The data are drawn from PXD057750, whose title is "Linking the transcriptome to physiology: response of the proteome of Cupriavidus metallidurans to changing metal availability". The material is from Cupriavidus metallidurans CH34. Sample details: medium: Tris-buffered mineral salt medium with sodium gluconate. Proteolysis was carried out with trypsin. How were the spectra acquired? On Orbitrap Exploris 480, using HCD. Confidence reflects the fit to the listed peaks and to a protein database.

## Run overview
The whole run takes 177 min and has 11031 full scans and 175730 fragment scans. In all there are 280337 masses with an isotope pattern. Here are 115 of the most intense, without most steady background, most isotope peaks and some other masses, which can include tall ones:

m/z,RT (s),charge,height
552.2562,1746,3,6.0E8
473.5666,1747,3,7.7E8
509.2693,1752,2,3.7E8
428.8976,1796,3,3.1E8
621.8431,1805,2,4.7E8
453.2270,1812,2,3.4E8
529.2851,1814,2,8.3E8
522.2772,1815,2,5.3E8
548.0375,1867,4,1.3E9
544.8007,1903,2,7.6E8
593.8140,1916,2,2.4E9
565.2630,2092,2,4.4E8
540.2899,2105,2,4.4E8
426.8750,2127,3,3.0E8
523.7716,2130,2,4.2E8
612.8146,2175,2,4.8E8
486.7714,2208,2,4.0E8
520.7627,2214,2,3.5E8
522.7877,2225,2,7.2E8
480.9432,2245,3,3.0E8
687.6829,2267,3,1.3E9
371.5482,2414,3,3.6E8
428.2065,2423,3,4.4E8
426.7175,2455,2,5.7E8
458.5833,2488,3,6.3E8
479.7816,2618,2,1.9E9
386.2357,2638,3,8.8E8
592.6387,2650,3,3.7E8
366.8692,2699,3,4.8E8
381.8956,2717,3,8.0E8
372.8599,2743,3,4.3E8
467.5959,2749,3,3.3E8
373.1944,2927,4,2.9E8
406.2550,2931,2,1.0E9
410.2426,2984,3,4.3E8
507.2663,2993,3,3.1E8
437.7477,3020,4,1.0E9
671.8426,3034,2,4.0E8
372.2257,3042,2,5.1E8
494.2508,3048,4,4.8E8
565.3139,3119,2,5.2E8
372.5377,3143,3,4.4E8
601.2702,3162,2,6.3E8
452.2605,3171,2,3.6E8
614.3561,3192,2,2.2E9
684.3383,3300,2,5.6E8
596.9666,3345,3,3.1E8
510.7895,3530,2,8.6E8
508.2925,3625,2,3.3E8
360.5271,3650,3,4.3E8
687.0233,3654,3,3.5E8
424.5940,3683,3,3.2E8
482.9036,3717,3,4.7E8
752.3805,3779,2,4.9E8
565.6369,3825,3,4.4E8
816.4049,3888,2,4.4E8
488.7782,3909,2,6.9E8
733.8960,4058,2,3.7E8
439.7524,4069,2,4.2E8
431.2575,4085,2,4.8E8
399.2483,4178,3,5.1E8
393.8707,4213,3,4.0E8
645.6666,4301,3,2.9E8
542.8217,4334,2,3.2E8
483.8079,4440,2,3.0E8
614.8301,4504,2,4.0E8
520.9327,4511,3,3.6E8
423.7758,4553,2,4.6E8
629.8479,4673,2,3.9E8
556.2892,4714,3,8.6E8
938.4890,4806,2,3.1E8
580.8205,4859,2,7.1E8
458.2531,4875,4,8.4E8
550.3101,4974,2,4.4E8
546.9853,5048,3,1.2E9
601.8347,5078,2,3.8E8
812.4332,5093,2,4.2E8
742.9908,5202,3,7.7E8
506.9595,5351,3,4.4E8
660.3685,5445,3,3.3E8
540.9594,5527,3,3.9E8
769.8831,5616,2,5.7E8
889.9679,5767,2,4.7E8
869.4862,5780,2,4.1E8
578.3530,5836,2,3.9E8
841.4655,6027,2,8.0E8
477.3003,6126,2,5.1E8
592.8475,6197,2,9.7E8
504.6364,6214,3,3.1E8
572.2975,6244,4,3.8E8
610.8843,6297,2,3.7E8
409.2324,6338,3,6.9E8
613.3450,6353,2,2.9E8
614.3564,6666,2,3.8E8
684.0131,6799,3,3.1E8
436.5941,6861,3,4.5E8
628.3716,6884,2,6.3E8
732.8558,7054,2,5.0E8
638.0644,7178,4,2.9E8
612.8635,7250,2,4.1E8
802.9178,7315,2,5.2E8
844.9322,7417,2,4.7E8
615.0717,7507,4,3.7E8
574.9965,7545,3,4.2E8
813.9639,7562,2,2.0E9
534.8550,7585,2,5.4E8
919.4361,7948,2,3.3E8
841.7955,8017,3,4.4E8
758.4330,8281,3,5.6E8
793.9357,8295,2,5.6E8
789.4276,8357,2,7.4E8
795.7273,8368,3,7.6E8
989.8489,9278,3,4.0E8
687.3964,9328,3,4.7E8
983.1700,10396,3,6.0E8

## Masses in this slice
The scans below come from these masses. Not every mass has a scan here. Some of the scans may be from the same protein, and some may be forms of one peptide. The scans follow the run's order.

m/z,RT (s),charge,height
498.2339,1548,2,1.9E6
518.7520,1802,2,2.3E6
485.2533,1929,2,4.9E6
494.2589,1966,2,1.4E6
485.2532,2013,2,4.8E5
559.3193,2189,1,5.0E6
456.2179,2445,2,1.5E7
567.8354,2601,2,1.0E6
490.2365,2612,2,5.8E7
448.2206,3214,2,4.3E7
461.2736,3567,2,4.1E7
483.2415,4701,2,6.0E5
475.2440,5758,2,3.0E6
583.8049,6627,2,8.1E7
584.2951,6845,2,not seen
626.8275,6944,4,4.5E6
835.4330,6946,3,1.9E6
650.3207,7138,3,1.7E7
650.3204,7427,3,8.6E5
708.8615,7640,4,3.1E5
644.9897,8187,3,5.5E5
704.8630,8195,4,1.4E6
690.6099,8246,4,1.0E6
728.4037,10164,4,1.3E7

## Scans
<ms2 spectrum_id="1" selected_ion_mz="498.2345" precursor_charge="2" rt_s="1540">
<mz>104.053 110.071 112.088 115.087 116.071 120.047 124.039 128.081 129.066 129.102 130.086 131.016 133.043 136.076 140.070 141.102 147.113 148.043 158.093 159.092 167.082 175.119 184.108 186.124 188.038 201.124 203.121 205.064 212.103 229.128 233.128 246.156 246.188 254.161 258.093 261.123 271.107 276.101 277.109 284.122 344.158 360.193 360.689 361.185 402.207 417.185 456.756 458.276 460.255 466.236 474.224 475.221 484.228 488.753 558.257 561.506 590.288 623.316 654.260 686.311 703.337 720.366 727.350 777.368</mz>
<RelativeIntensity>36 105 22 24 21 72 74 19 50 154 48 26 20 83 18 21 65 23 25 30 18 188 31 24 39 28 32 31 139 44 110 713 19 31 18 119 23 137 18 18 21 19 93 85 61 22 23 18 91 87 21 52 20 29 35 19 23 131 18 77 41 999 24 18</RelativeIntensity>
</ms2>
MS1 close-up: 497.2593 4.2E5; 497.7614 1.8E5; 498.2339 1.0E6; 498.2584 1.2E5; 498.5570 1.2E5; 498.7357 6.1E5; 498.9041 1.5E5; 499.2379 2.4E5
Suggested sequence: AGM(+15.99)PYVDAR
Confidence: 99%
Close rivals: none
Interpreted peaks:
ion	m/z
Imm-M	104.053
Imm-R-NH3	112.088
b2	129.066
Imm-Y	136.076
y1-NH3	158.093
y1	175.119
internal GM(+15.99)	205.064
b3-CH4SO	212.103
y2-NH3	229.128
internal PY-CO	233.128
y2	246.156
b3-H2O	258.093
internal PY	261.123
b3	276.101
y3-NH3	344.158
internal PYV	360.193
y6^2	360.689
y3	361.185
y4	460.255
precursor-CH4SO^2	466.236
internal PYVD	475.221
y5	623.316
b7-CH4SO	686.311
y6-NH3	703.337
y6	720.366

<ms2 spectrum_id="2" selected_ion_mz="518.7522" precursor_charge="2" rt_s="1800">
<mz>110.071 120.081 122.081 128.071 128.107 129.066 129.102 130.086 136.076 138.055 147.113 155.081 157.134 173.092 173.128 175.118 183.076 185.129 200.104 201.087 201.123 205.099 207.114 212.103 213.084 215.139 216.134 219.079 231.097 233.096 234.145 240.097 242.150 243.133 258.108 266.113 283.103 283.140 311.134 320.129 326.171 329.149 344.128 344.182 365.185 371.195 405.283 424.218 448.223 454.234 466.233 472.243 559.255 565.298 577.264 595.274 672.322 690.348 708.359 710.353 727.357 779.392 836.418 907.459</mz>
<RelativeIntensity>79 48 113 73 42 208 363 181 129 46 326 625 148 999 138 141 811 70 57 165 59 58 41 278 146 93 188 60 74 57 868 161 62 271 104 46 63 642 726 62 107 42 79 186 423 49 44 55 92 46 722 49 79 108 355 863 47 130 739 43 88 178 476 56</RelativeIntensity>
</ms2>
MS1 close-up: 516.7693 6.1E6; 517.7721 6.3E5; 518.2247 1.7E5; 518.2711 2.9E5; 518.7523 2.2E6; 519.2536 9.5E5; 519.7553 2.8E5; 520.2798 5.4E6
Suggested sequence: EAGALETMSK
Confidence: 99%
Close rivals: none
Interpreted peaks:
ion	m/z
internal AG	129.066
y1-H2O	129.102
y1-NH3	130.086
y1	147.113
internal AL-CO	157.134
a2	173.092
b2-H2O	183.076
internal AL	185.129
internal AGA	200.104
b2	201.087
internal TM-CO	205.099
internal LE-CO	215.139
y2-H2O	216.134
internal MS	219.079
internal ET	231.097
internal TM	233.096
y2	234.145
b3-H2O	240.097
internal GAL	242.150
internal LE	243.133
b3	258.108
b4-H2O	311.134
internal TMS	320.129
internal LET-H2O	326.171
b4	329.149
internal LET	344.182
y3	365.185
internal GALE	371.195
b5-H2O	424.218
y4-H2O	448.223
y9^2	454.234
y4	466.233
y5-H2O	577.264
y5	595.274
b7	672.322
y6-H2O	690.348
y6	708.359
y7	779.392
y8	836.418
y9	907.459

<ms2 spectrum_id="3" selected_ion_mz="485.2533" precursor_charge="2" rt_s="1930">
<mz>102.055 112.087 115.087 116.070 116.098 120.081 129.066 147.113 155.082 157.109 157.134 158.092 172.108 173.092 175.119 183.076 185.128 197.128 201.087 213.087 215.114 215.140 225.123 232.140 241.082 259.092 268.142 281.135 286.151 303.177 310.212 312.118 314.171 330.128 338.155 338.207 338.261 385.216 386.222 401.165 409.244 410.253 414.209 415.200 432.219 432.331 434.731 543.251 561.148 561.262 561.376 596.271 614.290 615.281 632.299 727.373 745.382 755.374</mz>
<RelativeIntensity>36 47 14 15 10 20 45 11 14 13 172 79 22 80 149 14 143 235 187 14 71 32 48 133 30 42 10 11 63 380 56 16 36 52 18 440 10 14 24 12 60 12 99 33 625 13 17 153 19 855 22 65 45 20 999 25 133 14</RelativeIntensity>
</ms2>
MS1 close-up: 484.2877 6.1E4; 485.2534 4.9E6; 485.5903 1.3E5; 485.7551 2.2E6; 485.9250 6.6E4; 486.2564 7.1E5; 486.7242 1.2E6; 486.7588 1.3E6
Suggested sequence: (-18.01)-EILAEEAGR
Confidence: 75%
Close rivals: none of these [25%]
Interpreted peaks:
ion	m/z
Imm-E	102.055
Imm-R-NH3	112.087
internal AG	129.066
y1-H2O	157.109
internal LA-CO	157.134
y1-NH3	158.092
internal AE-CO	173.092
y1	175.119
internal AE-H2O	183.076
internal LA	185.128
a2	197.128
internal AE	201.087
y2-NH3	215.114
b2	225.123
y2	232.140
internal EE-H2O	241.082
internal EE	259.092
y5^2	281.135
y3-NH3	286.151
y3	303.177
a3	310.212
internal AEE-H2O	312.118
internal LAE	314.171
internal AEE	330.128
b3	338.207
internal AEEA	401.165
b4	409.244
y4-H2O	414.209
y4	432.219
y5-H2O	543.251
y5	561.262
y6-H2O	614.290
y6	632.299
y7-H2O	727.373
y7	745.382

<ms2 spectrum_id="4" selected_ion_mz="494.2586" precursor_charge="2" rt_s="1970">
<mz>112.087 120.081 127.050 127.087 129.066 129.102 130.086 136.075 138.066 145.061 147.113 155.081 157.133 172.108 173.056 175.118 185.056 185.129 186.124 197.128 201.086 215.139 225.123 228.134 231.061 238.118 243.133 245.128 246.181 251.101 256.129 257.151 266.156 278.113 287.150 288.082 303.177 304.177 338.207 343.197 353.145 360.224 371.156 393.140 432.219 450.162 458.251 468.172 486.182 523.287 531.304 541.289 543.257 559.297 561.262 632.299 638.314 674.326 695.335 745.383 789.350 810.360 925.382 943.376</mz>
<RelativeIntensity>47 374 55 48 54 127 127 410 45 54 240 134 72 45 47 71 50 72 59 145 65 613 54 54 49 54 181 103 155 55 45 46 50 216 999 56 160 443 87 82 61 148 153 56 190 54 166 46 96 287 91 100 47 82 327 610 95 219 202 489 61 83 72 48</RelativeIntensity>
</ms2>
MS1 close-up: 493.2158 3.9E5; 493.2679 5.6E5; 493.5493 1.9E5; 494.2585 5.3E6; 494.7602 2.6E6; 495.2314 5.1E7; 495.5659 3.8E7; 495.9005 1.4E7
Suggested sequence: EILAEEAGR
Confidence: 99%
Close rivals: none
Interpreted peaks:
ion	m/z
Imm-R-NH3	112.087
y1	175.118
a2	215.139
b2-H2O	225.123
b2	243.133
y3	303.177
b3-H2O	338.207
y4	432.219
y5	561.262
y6	632.299
y7	745.383

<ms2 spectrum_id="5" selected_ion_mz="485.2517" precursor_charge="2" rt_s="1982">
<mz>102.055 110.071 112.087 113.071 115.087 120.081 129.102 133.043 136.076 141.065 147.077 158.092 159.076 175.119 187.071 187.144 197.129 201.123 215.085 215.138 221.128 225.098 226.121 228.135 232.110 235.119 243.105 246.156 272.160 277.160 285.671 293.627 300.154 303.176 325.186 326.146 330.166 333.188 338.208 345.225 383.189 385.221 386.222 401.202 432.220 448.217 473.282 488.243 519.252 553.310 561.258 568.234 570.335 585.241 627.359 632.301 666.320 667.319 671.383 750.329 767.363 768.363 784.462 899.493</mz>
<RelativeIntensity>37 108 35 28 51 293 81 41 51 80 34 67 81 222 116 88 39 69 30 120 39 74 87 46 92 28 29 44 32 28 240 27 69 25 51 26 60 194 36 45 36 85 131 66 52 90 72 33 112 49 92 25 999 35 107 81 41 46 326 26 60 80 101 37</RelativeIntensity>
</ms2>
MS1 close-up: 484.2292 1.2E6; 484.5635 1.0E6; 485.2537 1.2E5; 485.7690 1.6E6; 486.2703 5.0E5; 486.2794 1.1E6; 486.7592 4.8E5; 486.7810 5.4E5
Suggested sequence: (-18.01)-EILAEEAGR
Confidence: 40%
Close rivals: none of these [60%]
Interpreted peaks:
ion	m/z
Imm-E	102.055
Imm-R-NH3	112.087
y1-NH3	158.092
y1	175.119
a2	197.129
y3	303.176
b3	338.208
y4	432.220
y5	561.258
y6	632.301
b6	667.319

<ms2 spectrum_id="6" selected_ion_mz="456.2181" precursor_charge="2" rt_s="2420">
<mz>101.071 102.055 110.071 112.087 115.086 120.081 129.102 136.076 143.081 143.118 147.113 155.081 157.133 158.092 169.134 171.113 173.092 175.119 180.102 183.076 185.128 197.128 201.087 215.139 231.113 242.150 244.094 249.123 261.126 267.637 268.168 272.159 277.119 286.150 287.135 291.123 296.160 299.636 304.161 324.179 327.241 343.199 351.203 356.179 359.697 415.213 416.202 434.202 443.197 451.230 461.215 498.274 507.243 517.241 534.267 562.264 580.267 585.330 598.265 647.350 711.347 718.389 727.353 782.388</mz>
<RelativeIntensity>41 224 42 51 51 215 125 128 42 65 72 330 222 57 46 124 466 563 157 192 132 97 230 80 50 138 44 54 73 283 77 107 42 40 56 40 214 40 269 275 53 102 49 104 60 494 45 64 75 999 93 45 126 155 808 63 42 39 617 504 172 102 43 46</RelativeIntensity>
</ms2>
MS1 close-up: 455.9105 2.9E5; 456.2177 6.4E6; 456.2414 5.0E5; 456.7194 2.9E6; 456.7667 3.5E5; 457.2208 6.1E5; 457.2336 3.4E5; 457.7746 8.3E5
Suggested sequence: EALM(+15.99)FER
Confidence: 99%
Close rivals: none
Interpreted peaks:
ion	m/z
a1	102.055
Imm-R-NH3	112.087
Imm-F	120.081
internal AL-CO	157.133
y1-NH3	158.092
a2	173.092
y1	175.119
b2-H2O	183.076
internal AL	185.128
b2	201.087
internal FE-CO	249.123
internal LM(+15.99)	261.126
y4-CH4SO^2	267.637
internal FE	277.119
y2-H2O	286.150
y2-NH3	287.135
y4-NH3^2	291.123
b3-H2O	296.160
y4^2	299.636
y2	304.161
y5-CH4SO^2	324.179
y5^2	356.179
y3-NH3	434.202
b4-H2O	443.197
y3	451.230
y4-CH4SO	534.267
y4	598.265
y5-CH4SO	647.350
y5	711.347
y6-CH4SO	718.389
y6	782.388

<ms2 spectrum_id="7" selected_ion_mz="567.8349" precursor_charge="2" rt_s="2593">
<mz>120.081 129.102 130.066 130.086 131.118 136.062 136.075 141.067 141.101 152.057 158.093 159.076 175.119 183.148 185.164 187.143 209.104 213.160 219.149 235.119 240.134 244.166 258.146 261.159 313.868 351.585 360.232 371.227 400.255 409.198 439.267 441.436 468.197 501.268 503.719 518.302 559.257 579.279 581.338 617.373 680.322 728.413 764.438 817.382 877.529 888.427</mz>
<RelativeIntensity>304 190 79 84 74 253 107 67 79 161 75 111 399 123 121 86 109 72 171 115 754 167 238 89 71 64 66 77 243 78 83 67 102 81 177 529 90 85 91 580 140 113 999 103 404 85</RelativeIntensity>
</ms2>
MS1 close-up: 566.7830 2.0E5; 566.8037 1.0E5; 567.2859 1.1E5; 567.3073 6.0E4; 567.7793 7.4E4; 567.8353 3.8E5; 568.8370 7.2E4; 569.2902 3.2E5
Suggested sequence: GTVLFVGTK(+57.02)R
Confidence: 90%
Close rivals: none
Interpreted peaks:
ion	m/z
Imm-F	120.081
b2-H2O	141.067
y1-NH3	158.093
b2	159.076
y1	175.119
internal VL-CO	185.164
internal VL	213.160
b3-H2O	240.134
b3	258.146
internal LF	261.159
y2	360.232
b4	371.227
y7^2	439.267
b5	518.302
b6	617.373
y6	764.438
y7	877.529

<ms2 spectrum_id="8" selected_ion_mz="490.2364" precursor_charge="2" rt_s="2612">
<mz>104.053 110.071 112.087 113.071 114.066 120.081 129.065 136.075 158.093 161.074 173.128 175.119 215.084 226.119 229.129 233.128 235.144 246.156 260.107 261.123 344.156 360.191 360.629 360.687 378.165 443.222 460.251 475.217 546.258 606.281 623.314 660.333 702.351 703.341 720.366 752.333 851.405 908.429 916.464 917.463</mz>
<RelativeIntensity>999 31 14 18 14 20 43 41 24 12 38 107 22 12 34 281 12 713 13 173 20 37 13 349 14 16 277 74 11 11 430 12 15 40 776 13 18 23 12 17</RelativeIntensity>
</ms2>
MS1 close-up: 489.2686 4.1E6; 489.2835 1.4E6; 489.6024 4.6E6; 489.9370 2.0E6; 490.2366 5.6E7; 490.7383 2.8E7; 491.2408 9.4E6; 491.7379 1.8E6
Against scan 1, the neutral mass is about 16.00 Da lighter. The peaks in common include scan 1's b2, y1, y2, y4, y5, y6 and y6^2. Shifted by that mass: that scan's b3 to 260.107.
Suggested sequence: AGMPYVDAR
Confidence: 99%
Close rivals: none
Interpreted peaks:
ion	m/z
Imm-M	104.053
Imm-R-NH3	112.087
b2	129.065
Imm-Y	136.075
y1-NH3	158.093
y1	175.119
y2-NH3	229.129
internal PY-CO	233.128
y2	246.156
b3	260.107
internal PY	261.123
y3-NH3	344.156
internal PYV	360.191
y6^2	360.687
internal YVD	378.165
y4-NH3	443.222
y4	460.251
internal PYVD	475.217
internal PYVDA	546.258
y5-NH3	606.281
y5	623.314
y6-H2O	702.351
y6-NH3	703.341
y6	720.366
y7	851.405
y8	908.429

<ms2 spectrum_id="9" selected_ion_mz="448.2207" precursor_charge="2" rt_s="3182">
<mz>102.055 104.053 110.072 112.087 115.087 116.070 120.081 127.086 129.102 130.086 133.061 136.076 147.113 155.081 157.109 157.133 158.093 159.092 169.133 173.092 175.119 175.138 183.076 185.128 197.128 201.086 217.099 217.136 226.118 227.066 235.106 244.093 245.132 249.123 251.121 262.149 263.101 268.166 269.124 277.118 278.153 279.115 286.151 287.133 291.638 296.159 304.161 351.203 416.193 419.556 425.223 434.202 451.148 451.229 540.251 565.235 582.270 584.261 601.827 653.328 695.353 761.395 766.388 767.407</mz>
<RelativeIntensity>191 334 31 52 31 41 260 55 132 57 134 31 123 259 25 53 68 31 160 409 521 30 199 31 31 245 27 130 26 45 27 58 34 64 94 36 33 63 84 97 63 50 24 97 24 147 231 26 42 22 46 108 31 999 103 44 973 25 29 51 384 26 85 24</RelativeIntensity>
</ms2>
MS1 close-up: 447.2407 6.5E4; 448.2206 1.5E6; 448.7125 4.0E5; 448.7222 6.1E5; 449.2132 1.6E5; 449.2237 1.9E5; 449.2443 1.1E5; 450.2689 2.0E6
Against scan 6, this peptide measures about 15.99 Da lighter. Recurring here: scan 6's b2, y1, y2 and y3. Shifted by that mass, divided by the ion's charge: that scan's y4 to 582.270, y4^2 to 291.638, y5 to 695.353, y6 to 766.388.
Suggested sequence: EALMFER
Confidence: 99%
Close rivals: none
Interpreted peaks:
ion	m/z
a1	102.055
Imm-M	104.053
Imm-R-NH3	112.087
Imm-F	120.081
y1-H2O	157.109
internal AL-CO	157.133
y1-NH3	158.093
a2	173.092
y1	175.119
b2-H2O	183.076
internal AL	185.128
b2	201.086
internal LM-CO	217.136
internal LM	245.132
internal FE-CO	249.123
internal MF-CO	251.121
internal FE	277.118
internal MF	279.115
y2-H2O	286.151
y2-NH3	287.133
y4^2	291.638
b3-H2O	296.159
y2	304.161
y3-NH3	434.202
y3	451.229
y4	582.270
y5	695.353
y6	766.388

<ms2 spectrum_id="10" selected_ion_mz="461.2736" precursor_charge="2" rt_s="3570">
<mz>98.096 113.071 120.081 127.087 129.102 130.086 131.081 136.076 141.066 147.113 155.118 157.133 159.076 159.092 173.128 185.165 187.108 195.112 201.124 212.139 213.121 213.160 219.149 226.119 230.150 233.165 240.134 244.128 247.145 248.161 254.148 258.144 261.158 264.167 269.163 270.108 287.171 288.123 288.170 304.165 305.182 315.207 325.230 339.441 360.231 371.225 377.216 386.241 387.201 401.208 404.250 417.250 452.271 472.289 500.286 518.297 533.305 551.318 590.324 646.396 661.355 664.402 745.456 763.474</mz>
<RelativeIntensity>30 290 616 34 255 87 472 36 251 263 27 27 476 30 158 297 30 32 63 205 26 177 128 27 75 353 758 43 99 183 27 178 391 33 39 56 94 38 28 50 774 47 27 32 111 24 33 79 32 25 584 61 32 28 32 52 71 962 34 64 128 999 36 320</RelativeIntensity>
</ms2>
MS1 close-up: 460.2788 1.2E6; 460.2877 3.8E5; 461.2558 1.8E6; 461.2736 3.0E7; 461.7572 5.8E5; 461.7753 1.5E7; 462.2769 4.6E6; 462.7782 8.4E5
Relative to scan 7, this peptide measures about 213.12 Da lighter. Recurring here: that scan's b2, b3, b4 and b5. Shifted by that mass: scan 7's y2 to 147.113 (y1 here), y6 to 551.318 (y5 here), y7 to 664.402 (y6 here).
Suggested sequence: GTVLFVGTK
Confidence: 99%
Close rivals: none
Interpreted peaks:
ion	m/z
Imm-F	120.081
y1-H2O	129.102
y1-NH3	130.086
a2	131.081
b2-H2O	141.066
y1	147.113
b2	159.076
internal TV-CO	173.128
internal VL-CO	185.165
internal TV	201.124
internal VL	213.160
internal FV-CO	219.149
a3	230.150
internal LF-CO	233.165
b3-H2O	240.134
internal FV	247.145
y2	248.161
b3	258.144
internal LF	261.158
y3-H2O	287.171
internal FVG	304.165
y3	305.182
b4	371.225
y4-H2O	386.241
y4	404.250
internal LFVG	417.250
precursor-H2O^2	452.271
b5-H2O	500.286
b5	518.297
y5-H2O	533.305
y5	551.318
y6-H2O	646.396
y6	664.402
y7-H2O	745.456
y7	763.474

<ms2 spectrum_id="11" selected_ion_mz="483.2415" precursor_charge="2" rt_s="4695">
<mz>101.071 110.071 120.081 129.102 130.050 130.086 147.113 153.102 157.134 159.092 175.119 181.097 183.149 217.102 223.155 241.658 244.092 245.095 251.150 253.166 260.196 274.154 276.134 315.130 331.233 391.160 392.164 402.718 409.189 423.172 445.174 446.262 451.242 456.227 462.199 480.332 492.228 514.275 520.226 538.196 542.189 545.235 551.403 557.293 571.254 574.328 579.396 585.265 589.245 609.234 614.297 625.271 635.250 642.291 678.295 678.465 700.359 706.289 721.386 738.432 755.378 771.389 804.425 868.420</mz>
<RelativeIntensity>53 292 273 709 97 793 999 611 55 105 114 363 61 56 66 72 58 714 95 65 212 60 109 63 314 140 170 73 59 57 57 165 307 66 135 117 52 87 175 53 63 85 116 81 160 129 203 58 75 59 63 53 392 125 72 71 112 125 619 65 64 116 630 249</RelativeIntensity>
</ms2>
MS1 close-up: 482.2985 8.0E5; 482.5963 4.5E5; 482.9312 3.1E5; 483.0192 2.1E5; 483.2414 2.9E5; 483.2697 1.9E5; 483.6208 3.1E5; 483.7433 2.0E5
Suggested sequence: PM(+15.99)FQDALK
Confidence: 99%
Close rivals: none
Interpreted peaks:
ion	m/z
Imm-Q	101.071
Imm-F	120.081
y1-H2O	129.102
y1-NH3	130.086
y1	147.113
b2-CH4SO	181.097
a2	217.102
internal QD	244.092
b2	245.095
y2	260.196
internal FQ	276.134
internal QDA	315.130
y3	331.233
internal FQD	391.160
b3	392.164
internal M(+15.99)FQ	423.172
y4	446.262
precursor-CH4SO^2	451.242
b4-CH4SO	456.227
internal FQDA	462.199
a4	492.228
b4	520.226
internal M(+15.99)FQD	538.196
y5-NH3	557.293
b5-CH4SO	571.254
y5	574.328
b5	635.250
b6-CH4SO	642.291
a6	678.295
b6	706.289
y6	721.386
y7-CH4SO	804.425
y7	868.420

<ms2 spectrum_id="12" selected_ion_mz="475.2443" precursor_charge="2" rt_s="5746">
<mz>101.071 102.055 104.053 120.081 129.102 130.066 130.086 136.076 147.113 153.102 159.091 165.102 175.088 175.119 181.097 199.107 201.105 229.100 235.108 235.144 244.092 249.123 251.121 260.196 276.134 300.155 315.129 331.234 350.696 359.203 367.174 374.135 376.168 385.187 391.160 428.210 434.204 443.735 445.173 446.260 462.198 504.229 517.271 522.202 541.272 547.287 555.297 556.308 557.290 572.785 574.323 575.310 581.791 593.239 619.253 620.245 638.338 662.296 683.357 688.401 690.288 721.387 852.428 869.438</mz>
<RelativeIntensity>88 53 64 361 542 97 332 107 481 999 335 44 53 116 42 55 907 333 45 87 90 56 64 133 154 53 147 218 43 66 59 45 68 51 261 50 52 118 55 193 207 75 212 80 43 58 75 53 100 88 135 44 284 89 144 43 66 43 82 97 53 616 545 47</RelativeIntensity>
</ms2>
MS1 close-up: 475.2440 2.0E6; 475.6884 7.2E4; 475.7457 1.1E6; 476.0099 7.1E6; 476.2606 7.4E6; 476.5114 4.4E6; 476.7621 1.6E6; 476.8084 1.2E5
Compared with scan 11, this peptide measures about 15.99 Da lighter. Shared peaks include scan 11's y1, y2, y3, y4, y5 and y6. Moved by the same mass: that scan's b2 to 229.100, b3 to 376.168, b4 to 504.229, b5 to 619.253, b6 to 690.288.
Suggested sequence: PMFQDALK
Confidence: 99%
Close rivals: none
Interpreted peaks:
ion	m/z
Imm-Q	101.071
Imm-M	104.053
Imm-F	120.081
y1-H2O	129.102
y1-NH3	130.086
y1	147.113
a2	201.105
b2	229.100
internal QD	244.092
y2	260.196
internal FQ	276.134
internal DAL	300.155
internal QDA	315.129
y3	331.234
b3	376.168
internal FQD	391.160
internal QDAL	428.210
y4	446.260
internal FQDA	462.198
b4	504.229
internal MFQD	522.202
y5-H2O	556.308
y5-NH3	557.290
y5	574.323
b5	619.253
a6	662.296
b6	690.288
y6	721.387
y7	852.428

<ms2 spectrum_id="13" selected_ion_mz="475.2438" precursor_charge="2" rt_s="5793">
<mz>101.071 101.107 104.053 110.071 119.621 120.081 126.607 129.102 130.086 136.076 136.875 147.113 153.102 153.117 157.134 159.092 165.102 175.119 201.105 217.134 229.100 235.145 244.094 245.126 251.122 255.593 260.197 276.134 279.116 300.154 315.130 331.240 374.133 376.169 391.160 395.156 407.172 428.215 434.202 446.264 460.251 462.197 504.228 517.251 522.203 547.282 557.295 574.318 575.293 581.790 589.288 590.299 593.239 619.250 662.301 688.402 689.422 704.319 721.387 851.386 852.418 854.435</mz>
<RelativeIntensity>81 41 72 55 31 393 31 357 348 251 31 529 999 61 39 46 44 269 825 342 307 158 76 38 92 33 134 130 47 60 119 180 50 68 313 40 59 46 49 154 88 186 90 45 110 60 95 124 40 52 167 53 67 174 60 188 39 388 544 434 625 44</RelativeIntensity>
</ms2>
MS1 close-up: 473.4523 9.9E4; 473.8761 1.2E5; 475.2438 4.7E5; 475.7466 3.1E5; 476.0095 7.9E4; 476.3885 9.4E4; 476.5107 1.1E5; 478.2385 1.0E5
Same precursor as scan 12. The peaks in common include that scan's b4, b5, y1, y2, y4, y5, y6 and y7.
Suggested sequence: PMFQDALK
Confidence: 99%
Close rivals: none
Interpreted peaks:
ion	m/z
Imm-Q	101.071
Imm-K	101.107
Imm-M	104.053
Imm-F	120.081
y1-H2O	129.102
y1-NH3	130.086
y1	147.113
a2	201.105
b2	229.100
internal QD	244.094
internal MF-CO	251.122
y2	260.197
internal FQ	276.134
internal MF	279.116
internal DAL	300.154
internal QDA	315.130
b3	376.169
internal FQD	391.160
internal MFQ	407.172
internal QDAL	428.215
y4	446.264
internal FQDA	462.197
b4	504.228
internal MFQD	522.203
y5-NH3	557.295
y5	574.318
b5	619.250
y6	721.387
y7	852.418

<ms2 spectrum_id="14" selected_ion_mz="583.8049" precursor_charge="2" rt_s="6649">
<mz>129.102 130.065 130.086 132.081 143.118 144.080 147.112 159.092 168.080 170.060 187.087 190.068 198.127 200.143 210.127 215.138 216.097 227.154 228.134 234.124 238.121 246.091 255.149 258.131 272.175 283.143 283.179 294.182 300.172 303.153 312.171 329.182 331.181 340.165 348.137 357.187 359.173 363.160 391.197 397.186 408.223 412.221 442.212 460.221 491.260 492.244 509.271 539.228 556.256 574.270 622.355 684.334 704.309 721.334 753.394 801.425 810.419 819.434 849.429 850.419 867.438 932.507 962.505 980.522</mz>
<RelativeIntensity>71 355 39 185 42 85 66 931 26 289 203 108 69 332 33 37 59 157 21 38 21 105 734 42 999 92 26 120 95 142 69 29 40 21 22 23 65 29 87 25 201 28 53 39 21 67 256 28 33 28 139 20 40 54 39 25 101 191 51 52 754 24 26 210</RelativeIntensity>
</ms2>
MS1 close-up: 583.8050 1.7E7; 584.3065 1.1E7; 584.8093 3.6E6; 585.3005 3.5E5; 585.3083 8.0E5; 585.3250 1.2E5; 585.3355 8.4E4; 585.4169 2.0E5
Suggested sequence: WLGGMLTNFK
Confidence: 99%
Close rivals: none
Interpreted peaks:
ion	m/z
y1-H2O	129.102
y1-NH3	130.086
y1	147.112
Imm-W	159.092
internal LT	215.138
internal TN	216.097
internal LGG	228.134
internal GGM	246.091
a2	272.175
y2	294.182
b2	300.172
internal LTN	329.182
b3	357.187
internal LGGM	359.173
y3-NH3	391.197
y3	408.223
internal MLTN	460.221
y4-H2O	491.260
y4-NH3	492.244
y4	509.271
y5	622.355
y6	753.394
y7	810.419
y8-H2O	849.429
y8-NH3	850.419
y8	867.438
y9-H2O	962.505
y9	980.522

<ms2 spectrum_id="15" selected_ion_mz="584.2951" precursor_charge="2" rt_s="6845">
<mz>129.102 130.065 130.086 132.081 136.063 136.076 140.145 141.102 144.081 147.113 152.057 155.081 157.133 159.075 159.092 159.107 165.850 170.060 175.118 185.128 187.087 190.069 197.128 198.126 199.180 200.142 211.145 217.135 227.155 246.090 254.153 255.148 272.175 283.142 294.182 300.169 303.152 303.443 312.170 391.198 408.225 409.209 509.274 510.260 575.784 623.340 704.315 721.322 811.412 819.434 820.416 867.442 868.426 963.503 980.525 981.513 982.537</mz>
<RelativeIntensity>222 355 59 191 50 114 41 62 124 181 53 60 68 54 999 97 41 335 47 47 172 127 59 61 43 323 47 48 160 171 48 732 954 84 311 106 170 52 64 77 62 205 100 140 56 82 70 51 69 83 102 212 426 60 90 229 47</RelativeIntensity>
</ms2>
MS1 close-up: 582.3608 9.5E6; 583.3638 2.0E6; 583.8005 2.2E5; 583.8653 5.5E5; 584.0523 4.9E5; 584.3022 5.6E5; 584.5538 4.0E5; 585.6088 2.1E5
Relative to scan 14, the neutral mass is about 0.98 Da heavier. The peaks in common include that scan's b2, y1 and y2. Moved by the same mass: that scan's y3 to 409.209, y4 to 510.260, y5 to 623.340, y7 to 811.412, y8 to 868.426.
Suggested sequence: WLGGMLTN(+0.98)FK
Confidence: 95%
Close rivals: none
Interpreted peaks:
ion	m/z
y1-H2O	129.102
y1-NH3	130.086
y1	147.113
Imm-W	159.092
internal GGM	246.090
a2	272.175
y2	294.182
b2	300.169
y5^2	312.170
y3-H2O	391.198
y3	409.209
y4	510.260
precursor-NH3^2	575.784
y5	623.340
y7	811.412
y8	868.426
y9-H2O	963.503
y9	981.513

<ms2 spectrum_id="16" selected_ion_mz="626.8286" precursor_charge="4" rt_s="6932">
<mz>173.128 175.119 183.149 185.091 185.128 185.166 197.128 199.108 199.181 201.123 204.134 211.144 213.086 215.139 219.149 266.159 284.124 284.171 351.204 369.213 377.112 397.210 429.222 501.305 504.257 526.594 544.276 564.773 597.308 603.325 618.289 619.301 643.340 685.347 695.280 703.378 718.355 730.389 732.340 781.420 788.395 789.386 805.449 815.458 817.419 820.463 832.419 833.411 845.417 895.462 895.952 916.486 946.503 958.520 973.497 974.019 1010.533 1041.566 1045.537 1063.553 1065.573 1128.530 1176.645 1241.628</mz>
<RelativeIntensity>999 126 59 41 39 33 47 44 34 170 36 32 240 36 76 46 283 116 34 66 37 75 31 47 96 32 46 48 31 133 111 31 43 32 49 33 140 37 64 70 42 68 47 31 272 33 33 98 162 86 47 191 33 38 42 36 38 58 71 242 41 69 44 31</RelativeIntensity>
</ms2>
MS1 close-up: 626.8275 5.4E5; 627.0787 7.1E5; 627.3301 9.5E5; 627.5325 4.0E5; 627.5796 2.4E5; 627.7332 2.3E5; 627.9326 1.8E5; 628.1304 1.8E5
Suggested sequence: SIGGIKDM(+15.99)GGIPDAIFVVDVGYHK
Confidence: 90%
Close rivals: none
Interpreted peaks:
ion	m/z
a2	173.128
internal IP-CO	183.149
internal PD-CO	185.091
internal AI	185.128
b2	201.123
internal IP	211.144
internal PD	213.086
y2-H2O	266.159
internal PDA	284.124
y2	284.171
internal DM(+15.99)GG	377.112
internal IPDA	397.210
y3-H2O	429.222
y4	504.257
internal PDAIF	544.276
y5	603.325
internal PDAIFV	643.340
y6	718.355
y13^2	730.389
y7	817.419
y8	916.486
b11	1045.537
y9	1063.553
y10	1176.645

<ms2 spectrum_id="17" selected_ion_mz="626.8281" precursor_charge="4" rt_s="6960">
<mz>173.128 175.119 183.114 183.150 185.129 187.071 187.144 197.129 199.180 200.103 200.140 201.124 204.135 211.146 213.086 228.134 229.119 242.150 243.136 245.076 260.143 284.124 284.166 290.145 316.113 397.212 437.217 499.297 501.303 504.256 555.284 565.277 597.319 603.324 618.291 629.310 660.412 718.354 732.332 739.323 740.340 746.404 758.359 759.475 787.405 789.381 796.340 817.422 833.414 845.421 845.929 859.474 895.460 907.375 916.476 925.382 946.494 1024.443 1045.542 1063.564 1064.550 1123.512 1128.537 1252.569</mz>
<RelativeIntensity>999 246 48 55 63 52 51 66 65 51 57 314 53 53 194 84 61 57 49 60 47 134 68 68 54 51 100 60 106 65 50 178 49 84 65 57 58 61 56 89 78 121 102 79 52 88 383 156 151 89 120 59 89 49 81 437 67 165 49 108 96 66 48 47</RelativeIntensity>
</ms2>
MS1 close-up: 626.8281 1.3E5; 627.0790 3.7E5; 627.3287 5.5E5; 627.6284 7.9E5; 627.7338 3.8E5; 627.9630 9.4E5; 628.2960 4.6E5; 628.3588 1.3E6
Same precursor as scan 16 and at about the same time. Shared peaks include that scan's b11, y2, y4, y5, y6, y7, y8 and y9.
Suggested sequence: SIGGIKDM(+15.99)GGIPDAIFVVDVGYHK
Confidence: 90%
Close rivals: none
Interpreted peaks:
ion	m/z
a2	173.128
b2-H2O	183.114
b2	201.124
internal IGG	228.134
internal PDA	284.124
y2	284.166
y4	504.256
y5	603.324
b13^2	629.310
y6	718.354
y7	817.422
y8	916.476
b11	1045.542
y9	1063.564

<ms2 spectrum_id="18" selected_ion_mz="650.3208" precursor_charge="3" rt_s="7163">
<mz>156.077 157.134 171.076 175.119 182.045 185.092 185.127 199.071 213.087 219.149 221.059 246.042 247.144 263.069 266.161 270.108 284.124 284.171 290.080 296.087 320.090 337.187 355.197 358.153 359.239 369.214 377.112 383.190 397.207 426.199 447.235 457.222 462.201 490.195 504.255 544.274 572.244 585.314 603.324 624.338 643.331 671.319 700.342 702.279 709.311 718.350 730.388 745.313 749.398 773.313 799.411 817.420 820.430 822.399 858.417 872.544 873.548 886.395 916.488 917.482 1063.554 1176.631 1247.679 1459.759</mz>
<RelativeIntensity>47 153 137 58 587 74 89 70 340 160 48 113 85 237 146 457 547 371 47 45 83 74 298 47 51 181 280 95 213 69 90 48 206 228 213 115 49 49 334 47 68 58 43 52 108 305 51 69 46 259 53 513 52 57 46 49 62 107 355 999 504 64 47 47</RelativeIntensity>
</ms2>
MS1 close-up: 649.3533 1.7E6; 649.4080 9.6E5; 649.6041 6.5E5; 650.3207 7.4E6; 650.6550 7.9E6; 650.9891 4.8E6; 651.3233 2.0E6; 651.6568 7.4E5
Against scan 17, the neutral mass is about 555.34 Da lighter. Shared peaks include scan 17's y2, y4, y5, y6, y7, y8 and y9. Moved by the same mass: that scan's b11 to 490.195 (b5 here).
Suggested sequence: DM(+15.99)GGIPDAIFVVDVGYHK
Confidence: 99%
Close rivals: none
Interpreted peaks:
ion	m/z
internal AI-CO	157.134
internal PD-CO	185.092
internal AI	185.127
b2-CH4SO	199.071
internal PD	213.087
internal FV-CO	219.149
internal FV	247.144
b2	263.069
y2-H2O	266.161
internal PDA	284.124
y2	284.171
b3	320.090
internal GYH	358.153
b4	377.112
internal GIPD	383.190
internal IPDA	397.207
b5-CH4SO	426.199
y3	447.235
internal VGYH	457.222
a5	462.201
b5	490.195
y4	504.255
internal PDAIF	544.274
y5	603.324
y11^2	624.338
y6-H2O	700.342
b7	702.279
b8-CH4SO	709.311
y6	718.350
y13^2	730.388
a8	745.313
b8	773.313
y7-H2O	799.411
y7	817.420
b9-CH4SO	822.399
b9	886.395
y8	916.488
y9	1063.554
y10	1176.631
y11	1247.679
y13	1459.759

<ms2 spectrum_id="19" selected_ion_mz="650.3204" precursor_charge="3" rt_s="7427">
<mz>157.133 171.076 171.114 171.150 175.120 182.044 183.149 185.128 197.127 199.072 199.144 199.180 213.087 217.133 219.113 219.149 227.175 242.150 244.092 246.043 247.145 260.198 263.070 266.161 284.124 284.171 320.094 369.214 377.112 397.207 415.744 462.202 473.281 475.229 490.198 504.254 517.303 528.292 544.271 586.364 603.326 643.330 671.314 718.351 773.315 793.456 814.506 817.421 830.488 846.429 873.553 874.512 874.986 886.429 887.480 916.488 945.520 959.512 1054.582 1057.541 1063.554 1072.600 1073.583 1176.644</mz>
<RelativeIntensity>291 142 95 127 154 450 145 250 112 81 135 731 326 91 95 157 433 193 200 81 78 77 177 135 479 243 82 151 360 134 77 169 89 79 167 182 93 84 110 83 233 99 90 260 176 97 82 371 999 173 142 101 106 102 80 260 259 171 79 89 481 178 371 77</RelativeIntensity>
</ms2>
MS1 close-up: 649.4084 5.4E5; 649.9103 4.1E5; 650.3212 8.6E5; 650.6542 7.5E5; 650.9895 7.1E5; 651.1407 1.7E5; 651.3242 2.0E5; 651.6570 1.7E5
Same precursor as scan 18, but 4 min later. The peaks in common include that scan's y2, y4, y5, y6, y7, y8, y9 and y10.
Suggested sequence: DM(+15.99)GGIPDAIFVVDVGYHK
Confidence: 99%
Close rivals: none
Interpreted peaks:
ion	m/z
b2-CH4SO	199.072
b2	263.070
y2-H2O	266.161
internal PDA	284.124
y2	284.171
b3	320.094
b4	377.112
internal IPDA	397.207
a5	462.202
b5	490.198
y4	504.254
y5	603.326
y6	718.351
b8	773.315
y7	817.421
y8	916.488
y9	1063.554
y10	1176.644

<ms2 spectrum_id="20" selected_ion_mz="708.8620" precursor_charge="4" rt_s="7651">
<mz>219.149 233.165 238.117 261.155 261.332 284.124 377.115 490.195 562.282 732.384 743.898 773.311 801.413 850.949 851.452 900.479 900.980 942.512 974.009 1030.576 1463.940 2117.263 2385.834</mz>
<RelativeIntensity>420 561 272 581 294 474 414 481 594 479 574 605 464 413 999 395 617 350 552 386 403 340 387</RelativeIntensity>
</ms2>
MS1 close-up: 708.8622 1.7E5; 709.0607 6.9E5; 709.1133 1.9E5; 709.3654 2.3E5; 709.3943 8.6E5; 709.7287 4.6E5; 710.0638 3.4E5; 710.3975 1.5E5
Suggested sequence: DM(+15.99)GGIPDAIFVVDVGYHK(+57.02)IAVTEANK
Confidence: 30%
Close rivals: DM(+15.99)GGIPDAIFVVDVGYH(+57.02)KIAVTEANK [5%]; none of these [65%]
Too few site-determining ions to place the modification firmly.
Interpreted peaks, taking the likeliest candidate:
ion	m/z
y2	261.155
internal PDA	284.124
b4	377.115
b5	490.195
y5	562.282
y7	732.384
y13^2	743.898
b8	773.311
y14^2	801.413
y15^2	850.949
y16^2	900.479
y16^2 iso1	900.980
y17^2	974.009
y9	1030.576

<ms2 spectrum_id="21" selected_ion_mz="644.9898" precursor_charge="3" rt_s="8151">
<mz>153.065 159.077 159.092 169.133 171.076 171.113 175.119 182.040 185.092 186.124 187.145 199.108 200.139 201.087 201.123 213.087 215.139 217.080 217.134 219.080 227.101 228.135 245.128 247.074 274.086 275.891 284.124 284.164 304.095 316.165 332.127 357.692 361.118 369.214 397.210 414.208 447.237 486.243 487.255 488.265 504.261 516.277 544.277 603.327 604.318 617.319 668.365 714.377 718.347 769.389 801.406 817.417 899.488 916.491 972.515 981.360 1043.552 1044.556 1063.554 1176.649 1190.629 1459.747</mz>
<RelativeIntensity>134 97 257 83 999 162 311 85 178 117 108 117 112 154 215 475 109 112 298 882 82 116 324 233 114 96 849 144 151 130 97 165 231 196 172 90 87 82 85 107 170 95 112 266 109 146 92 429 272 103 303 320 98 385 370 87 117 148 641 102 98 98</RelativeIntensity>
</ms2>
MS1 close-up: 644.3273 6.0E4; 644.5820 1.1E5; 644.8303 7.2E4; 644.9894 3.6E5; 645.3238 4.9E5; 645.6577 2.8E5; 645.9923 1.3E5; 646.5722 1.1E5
Against scan 19, this peptide measures about 15.99 Da lighter. Recurring here: that scan's y4, y5, y6, y7, y8, y9 and y10. Shifted by that mass: that scan's b2 to 247.074, b3 to 304.095, b4 to 361.118.
Suggested sequence: DMGGIPDAIFVVDVGYHK
Confidence: 99%
Close rivals: none
Interpreted peaks:
ion	m/z
a2	219.080
internal GGI	228.135
b2	247.074
internal PDA	284.124
b3	304.095
b4	361.118
internal IPDA	397.210
y3	447.237
y4-H2O	486.243
y4	504.261
internal PDAIF	544.277
y5	603.327
y6	718.347
y7	817.417
y8	916.491
y9	1063.554
y10	1176.649
y13	1459.747

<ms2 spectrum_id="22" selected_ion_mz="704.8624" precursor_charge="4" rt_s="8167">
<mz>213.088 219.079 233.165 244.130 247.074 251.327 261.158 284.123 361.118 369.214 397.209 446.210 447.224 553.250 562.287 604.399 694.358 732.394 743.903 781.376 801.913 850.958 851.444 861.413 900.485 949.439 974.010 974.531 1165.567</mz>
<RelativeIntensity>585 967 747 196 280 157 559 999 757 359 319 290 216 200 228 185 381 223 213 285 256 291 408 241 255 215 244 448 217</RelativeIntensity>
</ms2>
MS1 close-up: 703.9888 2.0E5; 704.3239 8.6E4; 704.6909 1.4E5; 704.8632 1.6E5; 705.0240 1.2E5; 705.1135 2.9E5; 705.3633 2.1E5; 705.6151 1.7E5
Suggested sequence: DMGGIPDAIFVVDVGYHK(+57.02)IAVTEANK
Confidence: 30%
Close rivals: DMGGIPDAIFVVDVGYH(+57.02)KIAVTEANK [10%]; none of these [60%]
Too few site-determining ions to place the modification firmly.
Interpreted peaks, taking the likeliest candidate:
ion	m/z
internal PD	213.088
a2	219.079
y2-NH3	244.130
b2	247.074
y2	261.158
internal PDA	284.123
b4	361.118
internal IPDA	397.209
internal DAIF	447.224
b6-H2O	553.250
y5	562.287
y12^2	694.358
y7	732.394
y13^2	743.903
y15^2	850.958
y16^2	900.485
y17^2	974.010

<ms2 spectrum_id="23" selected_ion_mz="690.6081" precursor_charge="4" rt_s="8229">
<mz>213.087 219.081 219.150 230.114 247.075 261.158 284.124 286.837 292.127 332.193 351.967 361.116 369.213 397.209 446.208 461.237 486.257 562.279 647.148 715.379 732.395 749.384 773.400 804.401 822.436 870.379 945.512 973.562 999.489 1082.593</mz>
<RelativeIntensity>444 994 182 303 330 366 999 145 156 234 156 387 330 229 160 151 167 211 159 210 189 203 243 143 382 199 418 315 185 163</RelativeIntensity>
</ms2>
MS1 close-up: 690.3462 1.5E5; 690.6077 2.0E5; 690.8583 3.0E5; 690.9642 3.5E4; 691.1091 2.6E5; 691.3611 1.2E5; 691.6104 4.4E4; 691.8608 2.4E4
Suggested sequence: DMGGIPDAIFVVDVGYHKIAVTEANK
Confidence: 90%
Close rivals: none
Interpreted peaks:
ion	m/z
internal PD	213.087
a2	219.081
b2	247.075
y2	261.158
internal PDA	284.124
y3	332.193
b4	361.116
internal IPDA	397.209
y4	461.237
y5	562.279
y7	732.395
y15^2	822.436
y17^2	945.512
y9	973.562

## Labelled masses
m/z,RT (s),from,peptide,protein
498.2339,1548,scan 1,AGM(+15.99)PYVDAR,rpsB
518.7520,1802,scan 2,EAGALETMSK,rpsB
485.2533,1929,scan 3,(-18.01)-EILAEEAGR (uncertain),"rpsB, if the peptide is right"
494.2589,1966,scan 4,EILAEEAGR,rpsB
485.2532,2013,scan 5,(-18.01)-EILAEEAGR (only a guess),"rpsB, if the peptide is right"
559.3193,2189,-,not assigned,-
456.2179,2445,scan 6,EALM(+15.99)FER,rpsB
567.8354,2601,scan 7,GTVLFVGTK(+57.02)R,rpsB
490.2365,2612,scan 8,AGMPYVDAR,rpsB
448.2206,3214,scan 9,EALMFER,rpsB
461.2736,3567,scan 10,GTVLFVGTK,rpsB
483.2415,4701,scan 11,PM(+15.99)FQDALK,rpsB
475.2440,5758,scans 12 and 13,PMFQDALK,rpsB
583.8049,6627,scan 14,WLGGMLTNFK,rpsB
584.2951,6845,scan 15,WLGGMLTN(+0.98)FK,rpsB
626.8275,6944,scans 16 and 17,SIGGIKDM(+15.99)GGIPDAIFVVDVGYHK,rpsB
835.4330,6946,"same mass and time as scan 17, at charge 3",SIGGIKDM(+15.99)GGIPDAIFVVDVGYHK,rpsB
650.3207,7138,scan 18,DM(+15.99)GGIPDAIFVVDVGYHK,rpsB
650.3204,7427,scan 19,DM(+15.99)GGIPDAIFVVDVGYHK,rpsB
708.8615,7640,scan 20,DM(+15.99)GGIPDAIFVVDVGYHK(+57.02)IAVTEANK (only a guess),"rpsB, if the peptide is right"
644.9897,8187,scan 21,DMGGIPDAIFVVDVGYHK,rpsB
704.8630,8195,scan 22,DMGGIPDAIFVVDVGYHK(+57.02)IAVTEANK (only a guess),"rpsB, if the peptide is right"
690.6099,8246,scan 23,DMGGIPDAIFVVDVGYHKIAVTEANK,rpsB
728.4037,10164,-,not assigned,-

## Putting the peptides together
- Scans 1, 2, 4, 6, 7, 8, 9, 10, 11, 12, 13, 14, 15, 16, 17, 18, 19, 21 and 23: 11 peptides of Small ribosomal subunit protein uS2 (rpsB, Q1LNF8). These scans cover residues 47-54, 64-73, 77-104, 121-130, 132-138 and 146-177 of its 247 residues. Scans 3, 5, 20 and 22 may belong here too.